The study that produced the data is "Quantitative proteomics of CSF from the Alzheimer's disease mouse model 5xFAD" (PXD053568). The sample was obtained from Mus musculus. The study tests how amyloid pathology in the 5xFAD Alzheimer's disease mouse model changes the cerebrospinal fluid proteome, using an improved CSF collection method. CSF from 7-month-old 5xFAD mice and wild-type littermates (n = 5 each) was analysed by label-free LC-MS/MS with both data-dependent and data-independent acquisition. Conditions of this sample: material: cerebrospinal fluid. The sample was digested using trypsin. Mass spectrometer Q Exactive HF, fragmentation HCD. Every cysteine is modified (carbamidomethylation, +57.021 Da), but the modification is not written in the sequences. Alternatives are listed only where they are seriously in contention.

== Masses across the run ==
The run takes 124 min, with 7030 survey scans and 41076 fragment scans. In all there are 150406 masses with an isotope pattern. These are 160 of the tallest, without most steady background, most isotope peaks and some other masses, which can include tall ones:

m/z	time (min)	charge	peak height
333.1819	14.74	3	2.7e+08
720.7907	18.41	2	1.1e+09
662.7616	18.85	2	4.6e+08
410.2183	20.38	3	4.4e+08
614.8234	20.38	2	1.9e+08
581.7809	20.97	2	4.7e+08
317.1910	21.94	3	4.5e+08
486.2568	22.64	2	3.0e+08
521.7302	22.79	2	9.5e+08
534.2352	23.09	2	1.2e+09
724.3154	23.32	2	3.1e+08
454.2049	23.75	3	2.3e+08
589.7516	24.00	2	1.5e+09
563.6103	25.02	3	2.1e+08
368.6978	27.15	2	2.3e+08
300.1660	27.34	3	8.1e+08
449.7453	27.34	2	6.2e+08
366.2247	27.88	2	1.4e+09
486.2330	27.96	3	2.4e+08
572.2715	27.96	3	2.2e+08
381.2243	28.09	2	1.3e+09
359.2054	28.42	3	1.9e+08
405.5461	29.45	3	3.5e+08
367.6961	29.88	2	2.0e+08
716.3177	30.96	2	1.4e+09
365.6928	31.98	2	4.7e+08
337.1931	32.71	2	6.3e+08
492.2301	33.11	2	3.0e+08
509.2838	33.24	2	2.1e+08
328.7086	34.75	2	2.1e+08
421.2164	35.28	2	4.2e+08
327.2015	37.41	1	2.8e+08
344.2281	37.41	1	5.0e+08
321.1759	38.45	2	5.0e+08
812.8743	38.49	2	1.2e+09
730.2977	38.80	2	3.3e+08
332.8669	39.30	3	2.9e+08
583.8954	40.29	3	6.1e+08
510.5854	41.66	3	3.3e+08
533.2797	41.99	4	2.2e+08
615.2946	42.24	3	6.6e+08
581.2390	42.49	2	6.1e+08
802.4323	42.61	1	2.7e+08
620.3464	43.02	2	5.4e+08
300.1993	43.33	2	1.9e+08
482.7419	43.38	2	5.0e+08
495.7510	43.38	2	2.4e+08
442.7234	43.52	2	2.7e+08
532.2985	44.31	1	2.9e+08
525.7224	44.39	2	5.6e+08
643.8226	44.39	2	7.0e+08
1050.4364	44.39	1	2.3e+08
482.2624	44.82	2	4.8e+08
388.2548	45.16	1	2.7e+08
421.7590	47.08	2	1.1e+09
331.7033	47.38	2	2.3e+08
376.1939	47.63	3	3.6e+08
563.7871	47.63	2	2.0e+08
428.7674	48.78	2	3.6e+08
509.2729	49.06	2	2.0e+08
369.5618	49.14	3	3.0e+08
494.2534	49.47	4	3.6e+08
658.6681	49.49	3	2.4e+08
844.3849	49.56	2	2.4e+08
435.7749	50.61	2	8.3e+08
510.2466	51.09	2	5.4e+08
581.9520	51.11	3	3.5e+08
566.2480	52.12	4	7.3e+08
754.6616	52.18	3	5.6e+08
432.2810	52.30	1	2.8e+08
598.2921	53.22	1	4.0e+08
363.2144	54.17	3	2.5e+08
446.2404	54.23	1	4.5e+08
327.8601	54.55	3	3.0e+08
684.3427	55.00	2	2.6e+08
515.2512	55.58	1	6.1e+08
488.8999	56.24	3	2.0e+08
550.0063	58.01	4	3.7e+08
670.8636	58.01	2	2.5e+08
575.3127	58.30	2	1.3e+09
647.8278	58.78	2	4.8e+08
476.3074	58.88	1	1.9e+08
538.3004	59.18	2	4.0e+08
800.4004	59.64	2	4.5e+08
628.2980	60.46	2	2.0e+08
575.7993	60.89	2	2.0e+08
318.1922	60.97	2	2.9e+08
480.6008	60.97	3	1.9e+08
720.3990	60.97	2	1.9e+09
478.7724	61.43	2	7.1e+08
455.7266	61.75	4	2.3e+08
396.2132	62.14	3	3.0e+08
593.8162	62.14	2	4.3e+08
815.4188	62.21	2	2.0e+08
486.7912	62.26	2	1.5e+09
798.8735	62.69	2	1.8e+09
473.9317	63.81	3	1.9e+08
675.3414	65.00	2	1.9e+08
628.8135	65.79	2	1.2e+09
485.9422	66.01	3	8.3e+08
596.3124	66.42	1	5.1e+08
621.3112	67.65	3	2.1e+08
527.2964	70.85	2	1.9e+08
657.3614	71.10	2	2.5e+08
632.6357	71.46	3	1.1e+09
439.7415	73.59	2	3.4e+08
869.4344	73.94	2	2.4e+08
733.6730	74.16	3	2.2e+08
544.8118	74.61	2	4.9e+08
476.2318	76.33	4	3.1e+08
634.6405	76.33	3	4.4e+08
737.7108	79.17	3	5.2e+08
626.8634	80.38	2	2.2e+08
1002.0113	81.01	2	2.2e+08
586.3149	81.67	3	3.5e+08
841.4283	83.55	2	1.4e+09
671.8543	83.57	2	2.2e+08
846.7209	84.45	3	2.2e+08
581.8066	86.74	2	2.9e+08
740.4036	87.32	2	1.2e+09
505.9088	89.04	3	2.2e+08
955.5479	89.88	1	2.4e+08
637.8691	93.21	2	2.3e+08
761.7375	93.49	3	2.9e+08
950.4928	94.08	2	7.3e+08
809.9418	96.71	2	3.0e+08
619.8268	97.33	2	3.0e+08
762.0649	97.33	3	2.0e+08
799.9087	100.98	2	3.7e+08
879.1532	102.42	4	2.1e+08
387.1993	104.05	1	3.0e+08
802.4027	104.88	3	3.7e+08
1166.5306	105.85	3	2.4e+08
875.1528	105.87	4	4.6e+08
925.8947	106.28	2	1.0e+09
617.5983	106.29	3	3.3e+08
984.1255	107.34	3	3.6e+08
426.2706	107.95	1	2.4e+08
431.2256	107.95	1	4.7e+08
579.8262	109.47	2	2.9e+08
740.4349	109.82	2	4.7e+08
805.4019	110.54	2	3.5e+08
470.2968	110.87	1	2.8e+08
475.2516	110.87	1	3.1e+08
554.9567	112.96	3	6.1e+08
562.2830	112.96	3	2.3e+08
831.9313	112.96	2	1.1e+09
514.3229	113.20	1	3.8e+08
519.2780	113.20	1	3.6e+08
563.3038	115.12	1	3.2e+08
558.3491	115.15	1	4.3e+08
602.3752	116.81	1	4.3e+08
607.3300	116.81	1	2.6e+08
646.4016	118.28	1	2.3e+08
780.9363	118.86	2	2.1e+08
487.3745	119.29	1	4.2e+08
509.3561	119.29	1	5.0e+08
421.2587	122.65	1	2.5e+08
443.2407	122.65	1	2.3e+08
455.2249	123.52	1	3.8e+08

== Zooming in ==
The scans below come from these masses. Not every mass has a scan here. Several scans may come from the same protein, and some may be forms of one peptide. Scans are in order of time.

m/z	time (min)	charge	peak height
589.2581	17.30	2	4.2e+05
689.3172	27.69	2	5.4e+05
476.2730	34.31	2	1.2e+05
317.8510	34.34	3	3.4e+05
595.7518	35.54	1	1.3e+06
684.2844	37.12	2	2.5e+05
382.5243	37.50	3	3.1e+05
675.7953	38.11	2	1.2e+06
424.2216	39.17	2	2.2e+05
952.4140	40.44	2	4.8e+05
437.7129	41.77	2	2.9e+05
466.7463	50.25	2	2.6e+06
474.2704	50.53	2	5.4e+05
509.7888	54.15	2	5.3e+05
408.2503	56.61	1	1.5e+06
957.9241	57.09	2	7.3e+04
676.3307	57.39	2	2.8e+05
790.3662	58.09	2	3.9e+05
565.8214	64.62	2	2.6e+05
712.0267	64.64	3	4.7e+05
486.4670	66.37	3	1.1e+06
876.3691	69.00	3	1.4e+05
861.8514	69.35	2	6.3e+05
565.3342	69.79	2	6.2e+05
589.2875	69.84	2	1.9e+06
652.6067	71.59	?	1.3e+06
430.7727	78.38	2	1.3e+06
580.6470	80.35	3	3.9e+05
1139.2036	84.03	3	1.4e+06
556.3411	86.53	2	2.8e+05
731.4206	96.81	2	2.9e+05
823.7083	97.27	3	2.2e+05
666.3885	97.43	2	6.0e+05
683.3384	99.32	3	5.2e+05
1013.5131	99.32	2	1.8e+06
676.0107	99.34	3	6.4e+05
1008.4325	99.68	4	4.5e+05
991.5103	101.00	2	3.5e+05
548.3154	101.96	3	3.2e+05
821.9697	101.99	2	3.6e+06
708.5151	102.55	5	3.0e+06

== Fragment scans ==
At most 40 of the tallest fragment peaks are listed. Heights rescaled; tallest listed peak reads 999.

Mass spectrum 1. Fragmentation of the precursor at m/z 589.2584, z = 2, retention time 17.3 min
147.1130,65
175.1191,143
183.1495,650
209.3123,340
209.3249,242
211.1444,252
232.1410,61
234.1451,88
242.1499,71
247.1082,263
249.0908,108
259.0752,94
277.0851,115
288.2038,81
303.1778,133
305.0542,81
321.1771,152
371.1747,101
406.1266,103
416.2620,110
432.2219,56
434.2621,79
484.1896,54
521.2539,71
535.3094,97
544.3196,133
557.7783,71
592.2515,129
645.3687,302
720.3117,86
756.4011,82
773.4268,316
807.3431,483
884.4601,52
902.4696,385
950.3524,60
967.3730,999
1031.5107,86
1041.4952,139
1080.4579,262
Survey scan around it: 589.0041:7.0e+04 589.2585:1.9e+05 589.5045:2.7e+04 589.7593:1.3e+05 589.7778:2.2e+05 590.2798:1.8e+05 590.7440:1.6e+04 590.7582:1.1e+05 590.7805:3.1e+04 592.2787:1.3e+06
Matched peaks: {"y1": 175.1191, "a2": 183.1495, "b2": 211.1444, "y2": 232.1410, "y3": 303.1778, "b3": 371.1747, "y4": 432.2219, "y8++": 484.1896, "y5": 592.2515, "y6": 720.3117, "y7": 807.3431, "y8-NH3": 950.3524, "y8": 967.3730, "y9": 1080.4579}
Match: PLCSQCEAGR
P(correct): 99%

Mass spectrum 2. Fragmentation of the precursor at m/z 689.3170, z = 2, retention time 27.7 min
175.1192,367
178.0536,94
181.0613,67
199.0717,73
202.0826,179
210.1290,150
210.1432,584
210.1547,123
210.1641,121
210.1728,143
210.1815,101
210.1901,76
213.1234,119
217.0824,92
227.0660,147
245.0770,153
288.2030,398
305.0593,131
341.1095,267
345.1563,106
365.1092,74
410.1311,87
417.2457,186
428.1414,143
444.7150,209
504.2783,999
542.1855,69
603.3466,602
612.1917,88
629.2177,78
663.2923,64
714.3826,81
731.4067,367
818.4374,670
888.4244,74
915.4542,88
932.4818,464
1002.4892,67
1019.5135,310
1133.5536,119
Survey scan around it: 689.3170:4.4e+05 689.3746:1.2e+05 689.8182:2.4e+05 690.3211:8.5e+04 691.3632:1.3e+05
Matched peaks: {"y1": 175.1192, "int. NS": 202.0826, "a2": 217.0824, "b2-H2O": 227.0660, "b2": 245.0770, "y2": 288.2030, "b3-H2O": 341.1095, "y3": 417.2457, "b4-H2O": 428.1414, "y4": 504.2783, "b5-H2O": 542.1855, "y5": 603.3466, "b6-H2O": 629.2177, "y6-NH3": 714.3826, "y6": 731.4067, "y7": 818.4374, "y8-NH3": 915.4542, "y8": 932.4818, "y9-NH3": 1002.4892, "y9": 1019.5135, "y10": 1133.5536}
Match: EDNSNSQVSELR
P(correct): 99%

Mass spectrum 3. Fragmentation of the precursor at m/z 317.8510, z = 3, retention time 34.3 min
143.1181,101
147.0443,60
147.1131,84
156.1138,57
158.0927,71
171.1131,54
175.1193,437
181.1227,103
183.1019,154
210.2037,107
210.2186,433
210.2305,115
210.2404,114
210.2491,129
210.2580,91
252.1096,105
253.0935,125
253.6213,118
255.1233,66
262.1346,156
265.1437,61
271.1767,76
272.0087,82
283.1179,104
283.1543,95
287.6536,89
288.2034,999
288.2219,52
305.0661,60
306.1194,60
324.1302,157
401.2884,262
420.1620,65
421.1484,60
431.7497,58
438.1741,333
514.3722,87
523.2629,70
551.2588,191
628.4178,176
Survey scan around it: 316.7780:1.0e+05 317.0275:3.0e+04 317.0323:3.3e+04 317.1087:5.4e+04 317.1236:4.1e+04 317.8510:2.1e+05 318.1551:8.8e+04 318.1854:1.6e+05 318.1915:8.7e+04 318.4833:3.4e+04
Matched peaks: {"y1-NH3": 158.0927, "y1": 175.1193, "int. HN": 252.1096, "int. DH": 253.0935, "y2-NH3": 271.1767, "y2": 288.2034, "b3-H2O": 306.1194, "b3": 324.1302, "y3": 401.2884, "b4-H2O": 420.1620, "b4-NH3": 421.1484, "y7-H2O++": 431.7497, "b4": 438.1741, "y4": 514.3722, "a5": 523.2629, "b5": 551.2588, "y5": 628.4178}
Match: ADHNLIIR
P(correct): 99%

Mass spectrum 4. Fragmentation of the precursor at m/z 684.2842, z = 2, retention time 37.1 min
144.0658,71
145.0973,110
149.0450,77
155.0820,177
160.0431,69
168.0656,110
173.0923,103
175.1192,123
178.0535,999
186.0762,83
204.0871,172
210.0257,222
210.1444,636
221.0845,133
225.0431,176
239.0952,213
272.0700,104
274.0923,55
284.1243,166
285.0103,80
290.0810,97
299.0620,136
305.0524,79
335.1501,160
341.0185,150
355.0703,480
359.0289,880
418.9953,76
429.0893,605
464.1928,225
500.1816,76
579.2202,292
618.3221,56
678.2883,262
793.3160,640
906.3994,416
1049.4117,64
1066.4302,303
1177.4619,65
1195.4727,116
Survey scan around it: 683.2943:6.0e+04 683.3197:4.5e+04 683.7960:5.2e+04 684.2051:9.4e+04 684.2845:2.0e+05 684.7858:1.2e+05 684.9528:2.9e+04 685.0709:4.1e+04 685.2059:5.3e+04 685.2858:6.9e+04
Matched peaks: {"a2": 145.0973, "b2-H2O": 155.0820, "b2": 173.0923, "y1": 175.1192, "b3-H2O": 284.1243, "y2": 335.1501, "y3": 464.1928, "y4": 579.2202, "y5": 678.2883, "y6": 793.3160, "y7": 906.3994, "y8-NH3": 1049.4117, "y8": 1066.4302, "y9-H2O": 1177.4619, "y9": 1195.4727}
Match: ATECLDVDECR
P(correct): 99%

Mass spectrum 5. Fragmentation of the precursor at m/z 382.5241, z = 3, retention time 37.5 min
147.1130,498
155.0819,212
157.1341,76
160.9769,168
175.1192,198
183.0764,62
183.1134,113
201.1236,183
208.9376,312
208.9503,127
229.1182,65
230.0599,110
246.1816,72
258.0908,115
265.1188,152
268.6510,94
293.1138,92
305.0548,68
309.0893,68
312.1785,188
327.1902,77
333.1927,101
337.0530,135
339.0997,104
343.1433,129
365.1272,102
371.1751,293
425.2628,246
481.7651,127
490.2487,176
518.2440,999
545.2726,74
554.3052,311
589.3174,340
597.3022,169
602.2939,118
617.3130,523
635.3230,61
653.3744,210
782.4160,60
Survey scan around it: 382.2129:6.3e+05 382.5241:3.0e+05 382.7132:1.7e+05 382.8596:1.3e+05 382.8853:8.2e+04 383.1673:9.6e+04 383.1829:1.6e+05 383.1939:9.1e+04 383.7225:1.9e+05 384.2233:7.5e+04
Matched peaks: {"y1": 175.1192, "b2-H2O": 183.0764, "y4-H2O++": 268.6510, "y2": 312.1785, "y5++": 327.1902, "y3": 425.2628, "y4": 554.3052, "y5": 653.3744, "y6": 782.4160}
Match: EAYEVEIHR
P(correct): 99%

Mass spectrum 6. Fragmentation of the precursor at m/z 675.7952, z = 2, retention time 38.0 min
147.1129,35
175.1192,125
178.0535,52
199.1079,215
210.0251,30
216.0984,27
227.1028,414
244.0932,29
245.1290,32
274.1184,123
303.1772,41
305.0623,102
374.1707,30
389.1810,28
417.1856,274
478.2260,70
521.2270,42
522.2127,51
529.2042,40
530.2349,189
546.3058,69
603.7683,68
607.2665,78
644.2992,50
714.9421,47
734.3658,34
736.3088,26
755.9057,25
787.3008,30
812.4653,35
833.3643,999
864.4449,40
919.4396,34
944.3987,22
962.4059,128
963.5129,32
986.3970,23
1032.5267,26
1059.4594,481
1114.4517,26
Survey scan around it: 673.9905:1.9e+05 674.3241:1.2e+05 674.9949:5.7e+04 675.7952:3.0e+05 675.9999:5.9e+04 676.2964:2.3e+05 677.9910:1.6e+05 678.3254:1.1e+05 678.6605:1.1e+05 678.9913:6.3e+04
Matched peaks: {"y1": 175.1192, "int. PE-CO": 199.1079, "int. PE": 227.1028, "int. FP": 245.1290, "b3-H2O": 274.1184, "y3-NH3": 374.1707, "b4": 389.1810, "y7++": 417.1856, "y4": 478.2260, "y9-H2O++": 521.2270, "y9++": 530.2349, "y10++": 603.7683, "y5": 607.2665, "y6": 736.3088, "y7": 833.3643, "y8-H2O": 944.3987, "y8": 962.4059, "y9": 1059.4594}
Match: GSFPEPEESSER
P(correct): 99%

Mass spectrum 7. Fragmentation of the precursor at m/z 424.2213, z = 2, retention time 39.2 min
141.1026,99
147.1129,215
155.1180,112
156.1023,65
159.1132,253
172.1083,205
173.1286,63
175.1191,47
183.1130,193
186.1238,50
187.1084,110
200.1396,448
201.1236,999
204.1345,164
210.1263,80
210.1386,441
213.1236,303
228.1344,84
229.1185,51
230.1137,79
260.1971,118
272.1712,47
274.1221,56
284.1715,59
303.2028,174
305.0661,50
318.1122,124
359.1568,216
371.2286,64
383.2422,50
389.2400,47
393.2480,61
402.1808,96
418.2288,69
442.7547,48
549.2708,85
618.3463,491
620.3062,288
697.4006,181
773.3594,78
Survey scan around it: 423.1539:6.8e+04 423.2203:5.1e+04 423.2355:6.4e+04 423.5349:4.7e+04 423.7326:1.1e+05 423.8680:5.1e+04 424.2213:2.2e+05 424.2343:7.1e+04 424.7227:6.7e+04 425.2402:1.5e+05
Matched peaks: {"y1": 147.1129, "y2-H2O": 186.1238, "y2-NH3": 187.1084, "a2": 200.1396, "y2": 204.1345, "b2-H2O": 210.1263, "b2": 228.1344, "y3": 303.2028, "int. AMD": 318.1122, "y4": 418.2288, "y5": 549.2708, "y6": 620.3062}
Match: NLAMDVGK
P(correct): 99%

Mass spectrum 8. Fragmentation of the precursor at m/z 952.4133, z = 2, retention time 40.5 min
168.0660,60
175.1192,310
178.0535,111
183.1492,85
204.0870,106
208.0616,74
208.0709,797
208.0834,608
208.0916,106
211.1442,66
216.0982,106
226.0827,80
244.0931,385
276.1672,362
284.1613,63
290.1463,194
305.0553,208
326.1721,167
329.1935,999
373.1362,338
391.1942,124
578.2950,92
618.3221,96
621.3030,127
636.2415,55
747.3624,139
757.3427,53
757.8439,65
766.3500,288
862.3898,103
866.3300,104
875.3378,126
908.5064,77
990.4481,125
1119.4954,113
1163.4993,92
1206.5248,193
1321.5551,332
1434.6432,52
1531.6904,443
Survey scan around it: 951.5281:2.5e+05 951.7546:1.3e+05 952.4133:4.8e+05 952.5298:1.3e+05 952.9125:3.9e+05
Matched peaks: {"y1": 175.1192, "int. PI-CO": 183.1492, "int. PI": 211.1442, "a2": 216.0982, "b2-H2O": 226.0827, "b2": 244.0931, "y2": 276.1672, "int. PID": 326.1721, "b3": 373.1362, "y3": 391.1942, "y5": 618.3221, "y6": 747.3624, "y13-H2O++": 757.3427, "y13-H2O++ isotope": 757.8439, "y13++": 766.3500, "y7": 862.3898, "y8": 990.4481, "y9": 1119.4954, "y10": 1206.5248, "y11": 1321.5551, "y12": 1434.6432, "y13": 1531.6904}
Match: NEEPIDSEQDENIDTR
P(correct): 99%

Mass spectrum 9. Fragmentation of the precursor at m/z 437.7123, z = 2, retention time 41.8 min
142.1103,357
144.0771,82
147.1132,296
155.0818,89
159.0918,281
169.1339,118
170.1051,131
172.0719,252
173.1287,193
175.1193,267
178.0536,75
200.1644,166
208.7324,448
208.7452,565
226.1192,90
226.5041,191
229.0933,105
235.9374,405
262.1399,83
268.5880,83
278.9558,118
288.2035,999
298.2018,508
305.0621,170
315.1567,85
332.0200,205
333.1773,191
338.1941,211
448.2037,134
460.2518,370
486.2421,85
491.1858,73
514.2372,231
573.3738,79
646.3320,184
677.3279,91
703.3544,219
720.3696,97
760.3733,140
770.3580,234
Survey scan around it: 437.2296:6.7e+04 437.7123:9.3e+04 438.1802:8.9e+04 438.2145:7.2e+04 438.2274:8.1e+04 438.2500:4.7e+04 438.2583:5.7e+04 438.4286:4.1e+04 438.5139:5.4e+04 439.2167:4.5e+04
Matched peaks: {"a2": 144.0771, "immonium W": 159.0918, "b2": 172.0719, "y1": 175.1193, "b3": 229.0933, "y2": 288.2035, "y5-NH3++": 315.1567, "y4": 460.2518, "y5": 646.3320, "y6": 703.3544, "y7": 760.3733}
Match: NGGWGDIR
P(correct): 99%

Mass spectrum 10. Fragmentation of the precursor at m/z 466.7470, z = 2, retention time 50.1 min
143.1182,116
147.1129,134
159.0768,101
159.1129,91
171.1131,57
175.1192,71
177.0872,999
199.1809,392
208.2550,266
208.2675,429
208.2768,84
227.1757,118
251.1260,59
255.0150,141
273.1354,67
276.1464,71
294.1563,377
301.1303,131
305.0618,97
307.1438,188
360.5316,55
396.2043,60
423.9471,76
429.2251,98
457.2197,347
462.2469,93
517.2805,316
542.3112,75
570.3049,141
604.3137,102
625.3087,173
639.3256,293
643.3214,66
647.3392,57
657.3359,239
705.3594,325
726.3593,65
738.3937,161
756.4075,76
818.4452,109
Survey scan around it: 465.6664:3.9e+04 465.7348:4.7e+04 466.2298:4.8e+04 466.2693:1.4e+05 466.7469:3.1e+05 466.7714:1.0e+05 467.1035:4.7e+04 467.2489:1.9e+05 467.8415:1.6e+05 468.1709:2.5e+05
Matched peaks: {"y2-H2O": 159.0768, "y2": 177.0872, "int. HY-CO": 273.1354, "b3-H2O": 276.1464, "b3": 294.1563, "int. HY": 301.1303, "y8-H2O++": 429.2251, "b4": 457.2197, "a5": 542.3112, "b5": 570.3049, "b6": 657.3359, "b7-H2O": 738.3937, "b7": 756.4075}
Match: GVHYISVSA
P(correct): 99%

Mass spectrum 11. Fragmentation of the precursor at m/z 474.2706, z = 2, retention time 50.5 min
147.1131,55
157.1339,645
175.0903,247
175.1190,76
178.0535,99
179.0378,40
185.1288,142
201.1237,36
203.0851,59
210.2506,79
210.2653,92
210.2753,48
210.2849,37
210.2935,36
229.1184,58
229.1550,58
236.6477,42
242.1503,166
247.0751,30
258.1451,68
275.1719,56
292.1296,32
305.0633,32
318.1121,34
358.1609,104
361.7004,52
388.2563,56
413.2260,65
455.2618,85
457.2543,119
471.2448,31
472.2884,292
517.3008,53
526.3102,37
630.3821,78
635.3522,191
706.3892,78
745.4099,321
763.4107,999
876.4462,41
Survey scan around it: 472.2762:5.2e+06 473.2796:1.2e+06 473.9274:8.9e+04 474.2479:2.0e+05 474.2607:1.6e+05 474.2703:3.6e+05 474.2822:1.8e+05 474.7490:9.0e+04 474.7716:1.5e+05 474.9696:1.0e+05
Matched peaks: {"a2": 157.1339, "y1": 175.1190, "b2": 185.1288, "int. LS": 201.1237, "y4++": 236.6477, "b3": 242.1503, "int. GAY": 292.1296, "y4-NH3": 455.2618, "y4": 472.2884, "y5": 635.3522, "y6": 706.3892, "y7": 763.4107}
Match: AIGAYPLSR
P(correct): 99%

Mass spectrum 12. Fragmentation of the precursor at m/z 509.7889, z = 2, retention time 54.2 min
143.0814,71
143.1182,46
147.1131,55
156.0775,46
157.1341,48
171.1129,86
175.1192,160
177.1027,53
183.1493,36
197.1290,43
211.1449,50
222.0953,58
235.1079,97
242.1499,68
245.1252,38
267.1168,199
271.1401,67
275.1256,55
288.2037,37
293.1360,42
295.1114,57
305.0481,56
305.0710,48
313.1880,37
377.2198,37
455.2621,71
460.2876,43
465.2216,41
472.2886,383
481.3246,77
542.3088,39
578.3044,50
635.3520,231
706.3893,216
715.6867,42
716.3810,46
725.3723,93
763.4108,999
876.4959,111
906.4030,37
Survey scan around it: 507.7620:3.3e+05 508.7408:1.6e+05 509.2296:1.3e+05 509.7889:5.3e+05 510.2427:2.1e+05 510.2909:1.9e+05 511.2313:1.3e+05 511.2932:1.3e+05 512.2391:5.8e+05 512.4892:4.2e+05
Relative to scan 11, the neutral mass is about 71.04 Da heavier. The peaks in common include that scan's y1, y4, y5, y6 and y7. Moved by the same mass: scan 11's b3 to 313.1880 (b4 here).
Matched peaks: {"b2": 143.0814, "int. IG-CO": 143.1182, "int. IG": 171.1129, "y1": 175.1192, "int. PL-CO": 183.1493, "int. PL": 211.1449, "int. AY": 235.1079, "int. AIG": 242.1499, "y2-NH3": 245.1252, "b4": 313.1880, "y4-NH3": 455.2621, "y4": 472.2886, "y5": 635.3520, "y6": 706.3893, "y7": 763.4108, "y8": 876.4959}
Match: AAIGAYPLSR
P(correct): 99%

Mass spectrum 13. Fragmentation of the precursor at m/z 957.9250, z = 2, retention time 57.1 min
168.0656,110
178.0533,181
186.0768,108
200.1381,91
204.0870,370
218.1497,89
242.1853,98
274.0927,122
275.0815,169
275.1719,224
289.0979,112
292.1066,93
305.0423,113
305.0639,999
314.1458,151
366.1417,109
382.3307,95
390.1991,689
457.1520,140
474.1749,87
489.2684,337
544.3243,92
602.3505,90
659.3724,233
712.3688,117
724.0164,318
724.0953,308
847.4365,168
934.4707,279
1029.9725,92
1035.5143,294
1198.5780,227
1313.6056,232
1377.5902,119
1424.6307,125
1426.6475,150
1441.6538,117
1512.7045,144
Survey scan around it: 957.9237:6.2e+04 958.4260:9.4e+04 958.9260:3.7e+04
Matched peaks: {"y2-H2O": 200.1381, "y2": 218.1497, "b3": 275.0815, "y3": 275.1719, "int. CQ": 289.0979, "y4": 390.1991, "b5-NH3": 457.1520, "b5": 474.1749, "y5": 489.2684, "y6": 602.3505, "y7": 659.3724, "y9": 847.4365, "y10": 934.4707, "y11": 1035.5143, "y12": 1198.5780, "y13": 1313.6056, "y14-NH3": 1424.6307, "y14": 1441.6538, "y15": 1512.7045}
Match: GGCQAQDYTSGMGIVN(+0.98)GAK
P(correct): 99%

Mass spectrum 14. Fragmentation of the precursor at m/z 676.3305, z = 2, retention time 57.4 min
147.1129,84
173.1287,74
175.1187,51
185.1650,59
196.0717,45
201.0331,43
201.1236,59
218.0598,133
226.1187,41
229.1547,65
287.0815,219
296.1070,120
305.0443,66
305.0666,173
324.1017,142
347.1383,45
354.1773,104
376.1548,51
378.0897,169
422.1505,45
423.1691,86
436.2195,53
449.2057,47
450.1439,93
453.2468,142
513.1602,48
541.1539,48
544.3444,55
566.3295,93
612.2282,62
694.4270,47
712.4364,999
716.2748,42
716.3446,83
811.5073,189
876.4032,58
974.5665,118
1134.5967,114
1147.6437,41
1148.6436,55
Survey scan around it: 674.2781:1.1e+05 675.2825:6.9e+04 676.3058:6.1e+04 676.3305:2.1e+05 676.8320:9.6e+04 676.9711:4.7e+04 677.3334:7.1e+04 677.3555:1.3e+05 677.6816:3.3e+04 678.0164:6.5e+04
Matched peaks: {"y1": 147.1129, "b2": 218.0598, "int. PAG": 226.1187, "int. CY-CO": 296.1070, "int. CY": 324.1017, "int. PAGQ": 354.1773, "b3": 378.0897, "int. CYV": 423.1691, "int. PAGQV": 453.2468, "a4": 513.1602, "b4": 541.1539, "y5": 544.3444, "int. PAGQVL": 566.3295, "y7": 712.4364, "y8": 811.5073, "y9": 974.5665, "y10": 1134.5967}
Match: GCCYVPAGQVLK
P(correct): 99%

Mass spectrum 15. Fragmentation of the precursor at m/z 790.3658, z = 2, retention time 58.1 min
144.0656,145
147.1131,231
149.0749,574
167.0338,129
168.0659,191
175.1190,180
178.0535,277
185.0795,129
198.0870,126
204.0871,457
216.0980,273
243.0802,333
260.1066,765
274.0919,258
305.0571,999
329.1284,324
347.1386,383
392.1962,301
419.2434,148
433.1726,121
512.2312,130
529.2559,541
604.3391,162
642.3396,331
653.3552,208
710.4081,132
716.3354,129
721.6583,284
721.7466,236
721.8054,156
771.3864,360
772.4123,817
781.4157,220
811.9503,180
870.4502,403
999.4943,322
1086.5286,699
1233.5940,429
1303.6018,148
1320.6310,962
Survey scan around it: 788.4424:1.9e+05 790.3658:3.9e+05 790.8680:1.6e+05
Matched peaks: {"y1": 147.1131, "int. QS-H2O": 198.0870, "int. QS": 216.0980, "b2-NH3": 243.0802, "b2": 260.1066, "b3-H2O": 329.1284, "b3": 347.1386, "y3": 392.1962, "y4-NH3": 512.2312, "y4": 529.2559, "y5": 642.3396, "y12-NH3++": 716.3354, "y6": 771.3864, "y7": 870.4502, "y8": 999.4943, "y9": 1086.5286, "y10": 1233.5940, "y11-NH3": 1303.6018, "y11": 1320.6310}
Match: MQSFSEVELHNMK
P(correct): 99%

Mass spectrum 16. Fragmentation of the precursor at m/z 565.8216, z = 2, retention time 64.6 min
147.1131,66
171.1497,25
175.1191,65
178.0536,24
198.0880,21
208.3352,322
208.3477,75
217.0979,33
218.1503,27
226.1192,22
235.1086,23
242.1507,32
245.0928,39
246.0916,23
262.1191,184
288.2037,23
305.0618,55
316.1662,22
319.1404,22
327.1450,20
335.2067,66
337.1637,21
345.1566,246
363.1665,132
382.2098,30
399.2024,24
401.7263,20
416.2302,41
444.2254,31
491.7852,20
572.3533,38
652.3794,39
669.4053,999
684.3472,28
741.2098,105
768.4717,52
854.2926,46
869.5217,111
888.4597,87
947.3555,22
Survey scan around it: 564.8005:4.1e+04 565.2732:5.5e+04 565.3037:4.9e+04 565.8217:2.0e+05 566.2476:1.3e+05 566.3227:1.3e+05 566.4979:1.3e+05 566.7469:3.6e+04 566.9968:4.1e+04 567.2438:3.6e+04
Matched peaks: {"y1": 175.1191, "int. QL": 242.1507, "b2-NH3": 245.0928, "b2": 262.1191, "y2": 288.2037, "y6++": 335.2067, "b3-H2O": 345.1566, "b3": 363.1665, "int. PGVQ": 382.2098, "b4-H2O": 444.2254, "y5": 572.3533, "y6-NH3": 652.3794, "y6": 669.4053, "y7": 768.4717, "y8": 869.5217}
Match: FNTVPGVQLR
P(correct): 99%

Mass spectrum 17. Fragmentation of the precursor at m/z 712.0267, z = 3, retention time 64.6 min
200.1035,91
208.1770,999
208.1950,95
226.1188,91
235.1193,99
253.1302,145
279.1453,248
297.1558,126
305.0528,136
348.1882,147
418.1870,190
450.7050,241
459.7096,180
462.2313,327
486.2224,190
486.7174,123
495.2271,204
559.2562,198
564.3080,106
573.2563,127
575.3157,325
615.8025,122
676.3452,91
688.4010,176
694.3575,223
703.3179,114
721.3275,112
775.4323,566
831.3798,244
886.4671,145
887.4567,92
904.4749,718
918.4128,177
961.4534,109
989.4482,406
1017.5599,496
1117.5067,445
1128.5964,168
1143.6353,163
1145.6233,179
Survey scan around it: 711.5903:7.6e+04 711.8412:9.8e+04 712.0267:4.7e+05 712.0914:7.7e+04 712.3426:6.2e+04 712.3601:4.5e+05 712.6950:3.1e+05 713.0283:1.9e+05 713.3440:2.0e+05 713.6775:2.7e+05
Matched peaks: {"int. AQ": 200.1035, "y3": 348.1882, "b3": 418.1870, "b8-H2O++": 450.7050, "b8++": 459.7096, "y4": 462.2313, "b9-H2O++": 486.2224, "b9-NH3++": 486.7174, "b9++": 495.2271, "b10++": 559.2562, "y10-H2O++": 564.3080, "y5": 575.3157, "b11++": 615.8025, "y6": 688.4010, "b6": 703.3179, "y7": 775.4323, "b7": 831.3798, "y8-H2O": 886.4671, "y8-NH3": 887.4567, "y8": 904.4749, "b8": 918.4128, "a9": 961.4534, "b9": 989.4482, "y9": 1017.5599, "b10": 1117.5067, "y10-NH3": 1128.5964, "y10": 1145.6233}
Match: TCRPSTQSAQIESLLNSNK
P(correct): 99%

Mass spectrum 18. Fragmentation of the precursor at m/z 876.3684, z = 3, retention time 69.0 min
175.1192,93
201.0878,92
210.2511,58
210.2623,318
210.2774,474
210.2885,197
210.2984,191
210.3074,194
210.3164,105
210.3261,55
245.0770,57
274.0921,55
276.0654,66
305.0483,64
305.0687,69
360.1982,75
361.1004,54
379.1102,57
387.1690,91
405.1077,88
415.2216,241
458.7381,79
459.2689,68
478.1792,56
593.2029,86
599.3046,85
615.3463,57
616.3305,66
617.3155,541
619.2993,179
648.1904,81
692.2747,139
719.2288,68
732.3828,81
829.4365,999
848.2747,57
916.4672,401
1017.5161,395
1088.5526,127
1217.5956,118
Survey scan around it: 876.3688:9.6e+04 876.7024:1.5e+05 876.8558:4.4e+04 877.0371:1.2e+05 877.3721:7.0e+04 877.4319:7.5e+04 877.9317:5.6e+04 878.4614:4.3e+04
Matched peaks: {"y1": 175.1192, "int. EA": 201.0878, "int. DE": 245.0770, "int. CD": 276.0654, "y3": 360.1982, "b3-H2O": 361.1004, "b3": 379.1102, "int. ECD": 405.1077, "y7++": 415.2216, "y8++": 458.7381, "y4": 459.2689, "b4": 478.1792, "b5": 593.2029, "y5": 619.2993, "b6": 692.2747, "y6": 732.3828, "y7": 829.4365, "y8": 916.4672, "y9": 1017.5161, "y10": 1088.5526, "y11": 1217.5956}
Match: MSCVDVNECDEAEATSPLCVNAR
P(correct): 99%

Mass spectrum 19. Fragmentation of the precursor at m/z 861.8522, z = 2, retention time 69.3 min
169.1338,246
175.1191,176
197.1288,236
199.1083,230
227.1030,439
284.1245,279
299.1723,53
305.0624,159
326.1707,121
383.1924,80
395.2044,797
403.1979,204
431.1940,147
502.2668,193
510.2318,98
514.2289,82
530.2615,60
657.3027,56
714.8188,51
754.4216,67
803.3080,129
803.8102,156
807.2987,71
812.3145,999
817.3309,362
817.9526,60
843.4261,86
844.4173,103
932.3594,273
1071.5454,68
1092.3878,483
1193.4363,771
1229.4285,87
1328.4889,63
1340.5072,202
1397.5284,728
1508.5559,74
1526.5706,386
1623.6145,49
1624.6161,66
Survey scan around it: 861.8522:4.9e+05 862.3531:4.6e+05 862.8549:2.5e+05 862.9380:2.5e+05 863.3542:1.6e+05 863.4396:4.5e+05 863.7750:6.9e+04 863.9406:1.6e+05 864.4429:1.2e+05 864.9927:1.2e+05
Matched peaks: {"a2": 169.1338, "y1": 175.1191, "b2": 197.1288, "int. PE-CO": 199.1083, "int. PE": 227.1030, "int. PEG": 284.1245, "b3": 326.1707, "b4": 383.1924, "y3": 395.2044, "int. PEGF": 431.1940, "a5": 502.2668, "y4": 510.2318, "b5": 530.2615, "y5": 657.3027, "y13-H2O++": 803.3080, "y13-H2O++ isotope": 803.8102, "y13++": 812.3145, "y6": 817.3309, "y7": 932.3594, "y8": 1092.3878, "y9": 1193.4363, "b11": 1328.4889, "y10": 1340.5072, "y11": 1397.5284, "y12-H2O": 1508.5559, "y12": 1526.5706, "y13": 1623.6145, "y13 isotope": 1624.6161}
Match: VPEGFTCDCFDGYR
P(correct): 99%

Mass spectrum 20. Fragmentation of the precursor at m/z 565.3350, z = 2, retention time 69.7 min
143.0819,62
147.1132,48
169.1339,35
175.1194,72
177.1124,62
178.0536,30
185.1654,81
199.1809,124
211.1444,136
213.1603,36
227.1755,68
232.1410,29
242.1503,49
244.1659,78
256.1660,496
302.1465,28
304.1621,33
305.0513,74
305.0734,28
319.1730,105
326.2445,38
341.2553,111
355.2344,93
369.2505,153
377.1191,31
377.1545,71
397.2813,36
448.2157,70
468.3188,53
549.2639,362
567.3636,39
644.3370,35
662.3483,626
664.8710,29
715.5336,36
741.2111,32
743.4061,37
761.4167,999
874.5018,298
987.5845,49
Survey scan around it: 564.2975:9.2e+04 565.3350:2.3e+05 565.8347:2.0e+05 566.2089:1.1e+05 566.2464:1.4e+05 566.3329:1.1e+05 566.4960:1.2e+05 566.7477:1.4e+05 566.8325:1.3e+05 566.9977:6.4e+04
Matched peaks: {"b2": 143.0819, "y1": 175.1194, "int. IV-CO": 185.1654, "int. LI-CO": 199.1809, "int. IV": 213.1603, "int. LI": 227.1755, "y2": 232.1410, "b3": 256.1660, "y3-NH3": 302.1465, "y3": 319.1730, "int. LIV": 326.2445, "a4": 341.2553, "b4": 369.2505, "int. ALIV": 397.2813, "y4": 448.2157, "b5": 468.3188, "y5": 549.2639, "y6-H2O": 644.3370, "y6": 662.3483, "y7-H2O": 743.4061, "y7": 761.4167, "y8": 874.5018, "y9": 987.5845}
Match: AALIVLTESGR
P(correct): 99%

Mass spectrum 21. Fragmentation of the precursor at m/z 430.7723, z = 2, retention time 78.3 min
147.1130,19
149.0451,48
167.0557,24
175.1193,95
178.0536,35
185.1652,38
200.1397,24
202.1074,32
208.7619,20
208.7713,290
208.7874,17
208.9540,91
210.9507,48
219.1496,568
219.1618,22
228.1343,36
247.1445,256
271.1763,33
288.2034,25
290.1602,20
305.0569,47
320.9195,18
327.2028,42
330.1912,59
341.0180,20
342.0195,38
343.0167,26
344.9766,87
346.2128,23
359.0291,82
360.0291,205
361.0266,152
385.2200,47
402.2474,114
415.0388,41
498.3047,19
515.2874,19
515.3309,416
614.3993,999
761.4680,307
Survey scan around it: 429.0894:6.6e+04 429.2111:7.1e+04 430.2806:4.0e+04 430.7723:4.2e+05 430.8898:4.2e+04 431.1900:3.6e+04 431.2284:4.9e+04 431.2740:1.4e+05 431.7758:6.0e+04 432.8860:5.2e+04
Matched peaks: {"y1": 175.1193, "int. IN-CO": 200.1397, "a2": 219.1496, "int. IN": 228.1343, "b2": 247.1445, "y2-NH3": 271.1763, "y2": 288.2034, "int. VIN": 327.2028, "b3": 346.2128, "y3-NH3": 385.2200, "y3": 402.2474, "y4-NH3": 498.3047, "y4": 515.3309, "y5": 614.3993, "y6": 761.4680}
Match: VFVINLR
P(correct): 99%

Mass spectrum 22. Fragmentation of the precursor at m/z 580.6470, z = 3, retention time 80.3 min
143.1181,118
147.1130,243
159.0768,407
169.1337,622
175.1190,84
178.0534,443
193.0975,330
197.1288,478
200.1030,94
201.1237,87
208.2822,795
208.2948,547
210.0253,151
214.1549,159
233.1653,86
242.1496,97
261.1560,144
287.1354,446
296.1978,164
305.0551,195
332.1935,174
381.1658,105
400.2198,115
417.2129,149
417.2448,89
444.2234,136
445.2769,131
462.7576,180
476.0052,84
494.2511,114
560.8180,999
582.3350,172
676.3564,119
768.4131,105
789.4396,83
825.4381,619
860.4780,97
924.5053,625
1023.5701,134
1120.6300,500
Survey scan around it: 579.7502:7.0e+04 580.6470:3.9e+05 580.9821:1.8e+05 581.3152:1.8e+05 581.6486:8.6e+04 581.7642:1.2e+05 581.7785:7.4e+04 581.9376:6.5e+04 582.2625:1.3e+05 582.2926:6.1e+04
Matched peaks: {"y1": 147.1130, "b2": 159.0768, "int. PV-CO": 169.1337, "int. PV": 197.1288, "int. AQ": 200.1030, "int. QL-CO": 214.1549, "int. QL": 242.1496, "y2": 261.1560, "b3": 287.1354, "int. PVV": 296.1978, "y3": 332.1935, "int. GWH": 381.1658, "b4": 400.2198, "int. GYPV": 417.2129, "y4": 445.2769, "y8++": 462.7576, "int. GWHI": 494.2511, "y10++": 560.8180, "y5": 582.3350, "int. PVVGWH": 676.3564, "y6": 768.4131, "y7": 825.4381, "y8": 924.5053, "y9": 1023.5701, "y10": 1120.6300}
Match: SAQLGYPVVGWHIANK
P(correct): 99%

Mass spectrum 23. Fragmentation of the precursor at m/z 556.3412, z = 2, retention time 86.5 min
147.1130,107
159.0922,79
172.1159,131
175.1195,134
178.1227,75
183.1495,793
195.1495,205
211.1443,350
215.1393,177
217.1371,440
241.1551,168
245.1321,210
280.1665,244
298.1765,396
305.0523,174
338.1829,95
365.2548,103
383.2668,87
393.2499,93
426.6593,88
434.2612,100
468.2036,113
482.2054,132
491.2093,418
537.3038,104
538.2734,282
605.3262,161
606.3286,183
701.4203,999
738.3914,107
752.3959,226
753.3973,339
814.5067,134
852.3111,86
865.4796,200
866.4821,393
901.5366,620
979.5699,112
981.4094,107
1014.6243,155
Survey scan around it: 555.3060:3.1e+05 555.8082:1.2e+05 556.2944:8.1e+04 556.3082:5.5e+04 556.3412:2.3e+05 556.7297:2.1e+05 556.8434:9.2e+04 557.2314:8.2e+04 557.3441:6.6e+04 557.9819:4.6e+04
Matched peaks: {"y1": 147.1130, "a2": 183.1495, "b2": 211.1443, "b3-H2O": 280.1665, "b3": 298.1765, "b4-H2O": 393.2499, "y4": 434.2612, "y7": 701.4203, "y8": 814.5067, "y9": 901.5366, "y10": 1014.6243}
Match: PLSLPGISSIK
P(correct): 99%

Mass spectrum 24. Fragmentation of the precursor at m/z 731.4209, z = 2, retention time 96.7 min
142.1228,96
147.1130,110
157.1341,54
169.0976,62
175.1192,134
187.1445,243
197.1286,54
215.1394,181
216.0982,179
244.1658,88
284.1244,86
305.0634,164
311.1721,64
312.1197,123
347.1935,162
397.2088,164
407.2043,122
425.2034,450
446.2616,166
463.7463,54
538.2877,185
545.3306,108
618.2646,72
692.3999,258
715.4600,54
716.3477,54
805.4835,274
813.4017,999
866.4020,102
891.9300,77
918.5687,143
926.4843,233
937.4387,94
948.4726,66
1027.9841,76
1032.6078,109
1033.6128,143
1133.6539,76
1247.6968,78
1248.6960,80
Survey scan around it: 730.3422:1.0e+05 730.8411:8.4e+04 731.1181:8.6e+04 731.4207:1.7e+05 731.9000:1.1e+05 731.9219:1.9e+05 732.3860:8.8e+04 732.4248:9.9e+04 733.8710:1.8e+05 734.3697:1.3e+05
Matched peaks: {"y1": 147.1130, "a2": 187.1445, "b2-H2O": 197.1286, "b2": 215.1394, "b3-H2O": 311.1721, "y3": 347.1935, "y4": 446.2616, "y5": 545.3306, "y6": 692.3999, "y7": 805.4835, "y8": 918.5687, "y9": 1032.6078, "y10": 1133.6539, "y11": 1247.6968, "y11 isotope": 1248.6960}
Match: LTNTNLLFVVAEK
P(correct): 99%

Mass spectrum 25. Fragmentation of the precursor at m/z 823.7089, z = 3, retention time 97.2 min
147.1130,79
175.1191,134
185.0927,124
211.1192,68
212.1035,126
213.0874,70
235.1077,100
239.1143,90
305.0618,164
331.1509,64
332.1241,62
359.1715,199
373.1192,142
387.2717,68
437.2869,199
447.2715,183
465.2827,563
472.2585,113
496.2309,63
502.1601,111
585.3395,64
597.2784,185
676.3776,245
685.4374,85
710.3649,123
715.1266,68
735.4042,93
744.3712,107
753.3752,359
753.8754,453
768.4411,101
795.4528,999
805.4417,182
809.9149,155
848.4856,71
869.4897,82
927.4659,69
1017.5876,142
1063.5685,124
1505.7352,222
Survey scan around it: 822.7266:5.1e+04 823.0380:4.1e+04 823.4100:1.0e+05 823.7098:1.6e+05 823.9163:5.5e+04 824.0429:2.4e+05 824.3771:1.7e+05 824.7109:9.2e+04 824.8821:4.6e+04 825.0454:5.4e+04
Matched peaks: {"y1": 175.1191, "a2": 185.0927, "b2": 213.0874, "b3": 373.1192, "b4": 502.1601, "y13-H2O++": 744.3712, "y13++": 753.3752, "y13++ isotope": 753.8754, "y6": 768.4411, "y14++": 809.9149, "y7": 869.4897, "y9": 1063.5685, "y13": 1505.7352}
Match: DPCEDSFLPDTEGHTYVAFIR
P(correct): 90%

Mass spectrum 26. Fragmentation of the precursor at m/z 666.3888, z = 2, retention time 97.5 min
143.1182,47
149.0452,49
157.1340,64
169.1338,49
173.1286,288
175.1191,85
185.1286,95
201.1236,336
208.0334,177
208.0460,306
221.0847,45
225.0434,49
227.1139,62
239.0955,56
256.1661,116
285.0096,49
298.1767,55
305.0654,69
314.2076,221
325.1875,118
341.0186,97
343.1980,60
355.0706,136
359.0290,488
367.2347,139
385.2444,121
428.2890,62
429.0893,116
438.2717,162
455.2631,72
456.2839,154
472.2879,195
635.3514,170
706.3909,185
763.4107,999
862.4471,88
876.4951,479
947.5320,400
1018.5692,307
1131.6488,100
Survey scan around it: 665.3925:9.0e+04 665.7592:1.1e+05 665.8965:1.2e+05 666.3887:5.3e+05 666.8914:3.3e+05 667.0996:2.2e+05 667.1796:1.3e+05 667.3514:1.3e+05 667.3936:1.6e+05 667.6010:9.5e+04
Against scan 12, the neutral mass is about 313.20 Da heavier. Recurring here: that scan's y1, y4, y5, y6, y7 and y8. Moved by the same mass: scan 12's b2 to 456.2839 (b5 here).
Matched peaks: {"int. LA-CO": 157.1340, "a2": 173.1286, "y1": 175.1191, "int. LA": 185.1286, "b2": 201.1236, "int. LAA": 256.1661, "int. PLS": 298.1767, "b3": 314.2076, "b4-H2O": 367.2347, "b4": 385.2444, "a5": 428.2890, "b5-H2O": 438.2717, "y4-NH3": 455.2631, "b5": 456.2839, "y4": 472.2879, "y5": 635.3514, "y6": 706.3909, "y7": 763.4107, "y8": 876.4951, "y9": 947.5320, "y10": 1018.5692, "y11": 1131.6488}
Match: SILAAIGAYPLSR
P(correct): 99%

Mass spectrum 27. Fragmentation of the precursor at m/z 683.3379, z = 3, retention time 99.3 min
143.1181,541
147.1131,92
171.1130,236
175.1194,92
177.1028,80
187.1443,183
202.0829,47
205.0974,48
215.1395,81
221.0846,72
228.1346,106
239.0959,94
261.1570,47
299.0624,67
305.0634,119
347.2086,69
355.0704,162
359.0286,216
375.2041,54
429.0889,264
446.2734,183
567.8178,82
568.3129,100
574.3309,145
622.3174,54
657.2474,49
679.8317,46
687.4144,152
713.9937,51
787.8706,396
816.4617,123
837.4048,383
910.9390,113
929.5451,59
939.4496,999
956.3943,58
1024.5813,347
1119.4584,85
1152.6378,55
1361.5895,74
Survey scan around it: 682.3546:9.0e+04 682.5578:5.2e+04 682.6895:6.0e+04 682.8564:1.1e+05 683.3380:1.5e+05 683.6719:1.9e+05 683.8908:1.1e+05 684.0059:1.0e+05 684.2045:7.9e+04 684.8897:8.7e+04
Matched peaks: {"a2": 143.1181, "b2": 171.1130, "y1": 175.1194, "int. GF-CO": 177.1028, "int. IT-CO": 187.1443, "int. GF": 205.0974, "int. IT": 215.1395, "b3": 228.1346, "a4": 347.2086, "b4": 375.2041, "y4": 446.2734, "y5": 574.3309, "y11++": 679.8317, "y6": 687.4144, "y13++": 787.8706, "y7": 816.4617, "y14++": 837.4048, "y15++": 910.9390, "y8": 929.5451, "y16++": 939.4496, "b9": 956.3943, "b10": 1119.4584, "b12": 1361.5895}
Match: AVGFVSEDEYLEIQGITR with a sodium ion in place of a proton (+21.982 Da); the site is not settled
P(correct): 90%

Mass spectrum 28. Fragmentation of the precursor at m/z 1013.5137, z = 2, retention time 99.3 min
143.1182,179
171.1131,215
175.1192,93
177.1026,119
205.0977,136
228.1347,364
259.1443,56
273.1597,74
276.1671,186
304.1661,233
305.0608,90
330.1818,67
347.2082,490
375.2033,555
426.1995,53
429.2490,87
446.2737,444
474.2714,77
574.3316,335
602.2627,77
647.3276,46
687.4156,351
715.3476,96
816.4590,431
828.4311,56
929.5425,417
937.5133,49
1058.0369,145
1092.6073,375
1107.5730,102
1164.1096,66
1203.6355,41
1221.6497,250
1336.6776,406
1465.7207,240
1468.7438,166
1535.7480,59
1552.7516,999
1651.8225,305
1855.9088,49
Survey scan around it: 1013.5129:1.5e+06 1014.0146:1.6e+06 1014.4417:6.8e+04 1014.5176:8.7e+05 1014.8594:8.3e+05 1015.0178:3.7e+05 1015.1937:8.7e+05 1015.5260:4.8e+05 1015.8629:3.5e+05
Compared with scan 27, the neutral mass is about 21.98 Da lighter. Shared peaks include that scan's b3, b4, y1, y4, y5, y6, y7 and y8.
Matched peaks: {"a2": 143.1182, "b2": 171.1131, "y1": 175.1192, "int. GF-CO": 177.1026, "int. GF": 205.0977, "b3": 228.1347, "y2": 276.1671, "int. VGF": 304.1661, "a4": 347.2082, "b4": 375.2033, "y4-NH3": 429.2490, "y4": 446.2737, "b5": 474.2714, "y5": 574.3316, "y6": 687.4156, "y7": 816.4590, "y8": 929.5425, "y9": 1092.6073, "y10-H2O": 1203.6355, "y10": 1221.6497, "y11": 1336.6776, "y12": 1465.7207, "y13": 1552.7516, "y14": 1651.8225, "y16": 1855.9088}
Match: AVGFVSEDEYLEIQGITR
P(correct): 99%

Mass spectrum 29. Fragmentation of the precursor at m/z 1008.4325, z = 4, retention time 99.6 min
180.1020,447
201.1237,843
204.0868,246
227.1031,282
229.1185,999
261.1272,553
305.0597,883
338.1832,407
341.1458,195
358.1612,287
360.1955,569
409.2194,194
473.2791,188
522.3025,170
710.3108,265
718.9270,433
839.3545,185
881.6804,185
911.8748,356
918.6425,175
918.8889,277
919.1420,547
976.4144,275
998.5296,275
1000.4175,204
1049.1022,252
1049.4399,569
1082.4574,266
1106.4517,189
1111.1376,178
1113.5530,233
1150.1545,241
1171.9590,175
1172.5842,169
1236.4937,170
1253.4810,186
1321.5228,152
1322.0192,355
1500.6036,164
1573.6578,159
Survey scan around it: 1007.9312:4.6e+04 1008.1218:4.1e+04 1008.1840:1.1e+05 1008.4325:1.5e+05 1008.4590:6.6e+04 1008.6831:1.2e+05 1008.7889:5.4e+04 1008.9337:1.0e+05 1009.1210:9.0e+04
Matched peaks: {"a2": 201.1237, "b2": 229.1185, "y2": 338.1832, "int. PEN": 341.1458, "b3": 358.1612, "y6": 710.3108, "y7": 839.3545, "y14++": 911.8748, "y30++++": 918.6425, "y30++++ isotope": 918.8889, "y30++++ 2nd isotope": 919.1420, "y8": 976.4144, "y25+++": 1049.1022, "y25+++ isotope": 1049.4399, "y27+++": 1111.1376, "b28+++": 1150.1545, "y10": 1236.4937, "y20++": 1321.5228, "y20++ isotope": 1322.0192}
Match: VEEPENSVFGTVVHYTCEEPYYYMEHEEGGEYR selected as M+2
P(correct): 85%

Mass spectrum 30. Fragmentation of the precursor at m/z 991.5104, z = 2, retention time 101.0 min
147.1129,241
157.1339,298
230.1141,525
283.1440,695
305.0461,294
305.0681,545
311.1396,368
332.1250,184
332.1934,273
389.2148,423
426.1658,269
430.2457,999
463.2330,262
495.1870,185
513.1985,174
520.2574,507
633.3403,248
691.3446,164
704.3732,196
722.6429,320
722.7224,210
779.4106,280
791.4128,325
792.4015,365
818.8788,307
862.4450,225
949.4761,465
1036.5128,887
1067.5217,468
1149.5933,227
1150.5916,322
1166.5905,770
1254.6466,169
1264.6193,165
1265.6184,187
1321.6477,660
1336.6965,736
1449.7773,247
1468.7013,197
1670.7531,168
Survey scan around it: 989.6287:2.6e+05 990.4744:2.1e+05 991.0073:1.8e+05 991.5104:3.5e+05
Matched peaks: {"y1": 147.1129, "b2": 230.1141, "y3": 332.1934, "y4": 463.2330, "y6": 691.3446, "y9": 1067.5217, "y10": 1166.5905, "y12": 1336.6965, "y13": 1449.7773}
Match: TQSNTLGIVFQTDLMGQK selected as M+1
P(correct): 98%

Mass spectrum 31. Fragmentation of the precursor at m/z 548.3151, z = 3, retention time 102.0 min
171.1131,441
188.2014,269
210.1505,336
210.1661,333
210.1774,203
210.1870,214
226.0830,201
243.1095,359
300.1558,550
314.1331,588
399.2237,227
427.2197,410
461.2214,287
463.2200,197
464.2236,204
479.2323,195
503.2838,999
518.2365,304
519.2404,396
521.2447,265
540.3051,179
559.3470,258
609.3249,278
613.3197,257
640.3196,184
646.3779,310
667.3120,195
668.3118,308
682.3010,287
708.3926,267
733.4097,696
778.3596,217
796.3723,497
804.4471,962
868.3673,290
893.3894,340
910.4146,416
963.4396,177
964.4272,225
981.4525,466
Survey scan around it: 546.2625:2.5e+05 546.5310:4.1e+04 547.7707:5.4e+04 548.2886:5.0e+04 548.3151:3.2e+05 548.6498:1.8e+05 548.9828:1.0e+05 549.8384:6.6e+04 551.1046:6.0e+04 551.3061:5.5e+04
Matched peaks: {"y5": 559.3470, "b6": 613.3197, "y6": 646.3779, "b7-H2O": 708.3926, "y7": 733.4097, "y8": 804.4471}
Match: VSIPTDLIASSGEIIK
P(correct): 90%

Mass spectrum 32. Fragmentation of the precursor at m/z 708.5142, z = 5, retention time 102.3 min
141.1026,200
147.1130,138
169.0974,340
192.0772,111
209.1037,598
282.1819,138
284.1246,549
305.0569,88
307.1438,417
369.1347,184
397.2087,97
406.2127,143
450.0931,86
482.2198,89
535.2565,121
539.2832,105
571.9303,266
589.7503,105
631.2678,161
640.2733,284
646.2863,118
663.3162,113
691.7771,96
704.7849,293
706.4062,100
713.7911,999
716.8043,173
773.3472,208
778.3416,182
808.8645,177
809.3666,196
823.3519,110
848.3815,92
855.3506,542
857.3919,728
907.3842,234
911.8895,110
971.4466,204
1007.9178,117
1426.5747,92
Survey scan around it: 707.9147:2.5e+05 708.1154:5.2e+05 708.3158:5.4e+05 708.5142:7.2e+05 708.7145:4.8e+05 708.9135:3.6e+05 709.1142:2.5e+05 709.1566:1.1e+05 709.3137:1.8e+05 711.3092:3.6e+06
Matched peaks: none made
Match: no confident match

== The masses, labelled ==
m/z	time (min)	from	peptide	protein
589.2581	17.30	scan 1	PLCSQCEAGR	Cacna2d2
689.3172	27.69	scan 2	EDNSNSQVSELR	Efcab14
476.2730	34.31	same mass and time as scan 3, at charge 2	ADHNLIIR	Unc5d
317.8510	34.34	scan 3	ADHNLIIR	Unc5d
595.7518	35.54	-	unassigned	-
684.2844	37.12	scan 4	ATECLDVDECR	Ltbp4
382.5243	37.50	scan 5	EAYEVEIHR	Pomgnt1
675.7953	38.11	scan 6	GSFPEPEESSER	Ltbp4
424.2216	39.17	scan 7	NLAMDVGK	Pkm
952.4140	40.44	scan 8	NEEPIDSEQDENIDTR	Unc5d
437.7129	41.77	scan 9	NGGWGDIR	Mgat2
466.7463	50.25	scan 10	GVHYISVSA	Dag1
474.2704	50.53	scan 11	AIGAYPLSR	Caly
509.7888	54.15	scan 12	AAIGAYPLSR	Caly
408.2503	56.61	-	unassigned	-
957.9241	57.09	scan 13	GGCQAQDYTSGMGIVN(+0.98)GAK	Aebp1
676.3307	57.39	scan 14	GCCYVPAGQVLK	Gaa
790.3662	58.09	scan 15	MQSFSEVELHNMK	Dag1
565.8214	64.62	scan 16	FNTVPGVQLR	Pomgnt1
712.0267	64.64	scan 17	TCRPSTQSAQIESLLNSNK	Mgat2
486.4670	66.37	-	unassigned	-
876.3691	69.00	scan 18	MSCVDVNECDEAEATSPLCVNAR	Ltbp4
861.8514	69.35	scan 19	VPEGFTCDCFDGYR	Ltbp4
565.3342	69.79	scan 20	AALIVLTESGR	a variant or close relative of Pkm
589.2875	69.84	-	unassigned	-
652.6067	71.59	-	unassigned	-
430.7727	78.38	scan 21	VFVINLR	C1s1
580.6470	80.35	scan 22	SAQLGYPVVGWHIANK	Dag1
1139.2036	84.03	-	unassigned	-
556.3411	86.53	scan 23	PLSLPGISSIK	Efcab14
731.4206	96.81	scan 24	LTNTNLLFVVAEK	Cacna2d2
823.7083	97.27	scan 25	DPCEDSFLPDTEGHTYVAFIR	Pomgnt1
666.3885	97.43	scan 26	SILAAIGAYPLSR	Caly
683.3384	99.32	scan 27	AVGFVSEDEYLEIQGITR with a sodium ion in place of a proton (+21.982 Da); the site is not settled	Ntm
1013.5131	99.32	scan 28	AVGFVSEDEYLEIQGITR	Ntm
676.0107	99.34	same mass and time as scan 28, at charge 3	AVGFVSEDEYLEIQGITR	Ntm
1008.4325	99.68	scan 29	VEEPENSVFGTVVHYTCEEPYYYMEHEEGGEYR selected as M+2	C1s1
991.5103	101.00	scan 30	TQSNTLGIVFQTDLMGQK selected as M+1	C1s1 (or a close relative)
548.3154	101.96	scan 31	VSIPTDLIASSGEIIK	Dag1
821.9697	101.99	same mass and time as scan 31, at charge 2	VSIPTDLIASSGEIIK	Dag1
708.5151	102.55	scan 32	unassigned	-

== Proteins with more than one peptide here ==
- Scans 1 and 24: 2 peptides of Voltage-dependent calcium channel subunit alpha-2/delta-2 (Cacna2d2, Q6PHS9). These scans cover residues 1050-1072 of its 1154 residues.
- Scans 2 and 23: 2 peptides of EF-hand calcium-binding domain-containing protein 14 (Efcab14, Q8BGQ6). These scans cover residues 351-362 and 416-426 of its 484 residues.
- Scans 3 and 8: 2 peptides of Netrin receptor UNC5D (Unc5d, Q8K1S2). These scans cover residues 194-217 of its 956 residues.
- Scans 4, 6, 18 and 19: 4 peptides of Latent-transforming growth factor beta-binding protein 4 (Ltbp4, Q8K4G1). These scans cover residues 667-677, 1549-1560, 1593-1606 and 1612-1634 of its 1666 residues.
- Scans 5, 16 and 25: 3 peptides of Protein O-linked-mannose beta-1,2-N-acetylglucosaminyltransferase 1 (Pomgnt1, Q91X88). These scans cover residues 522-531, 539-547 and 560-580 of its 660 residues.
- Scans 7 and 20: 2 peptides of Pyruvate kinase PKM (Pkm, P52480) or of its close relatives.
- Scans 9 and 17: 2 peptides of Alpha-1,6-mannosyl-glycoprotein 2-beta-N-acetylglucosaminyltransferase (Mgat2, Q921V5). These scans cover residues 380-398 and 423-430 of its 442 residues.
- Scans 10, 15, 22 and 31: 4 peptides of Dystroglycan 1 (Dag1, Q62165). These scans cover residues 78-93, 125-133, 212-224 and 285-300 of its 893 residues.
- Scans 11, 12 and 26: 3 peptides of Neuron-specific vesicular protein calcyon (Caly, Q9DCA7). These scans cover residues 144-156 of its 226 residues.
- Scans 21, 29 and 30: 3 peptides of Complement C1s-1 subcomponent (C1s1, Q8CG14). These scans cover residues 263-280, 370-402 and 577-583 of its 688 residues. 1 of the peptides could also come from a close relative.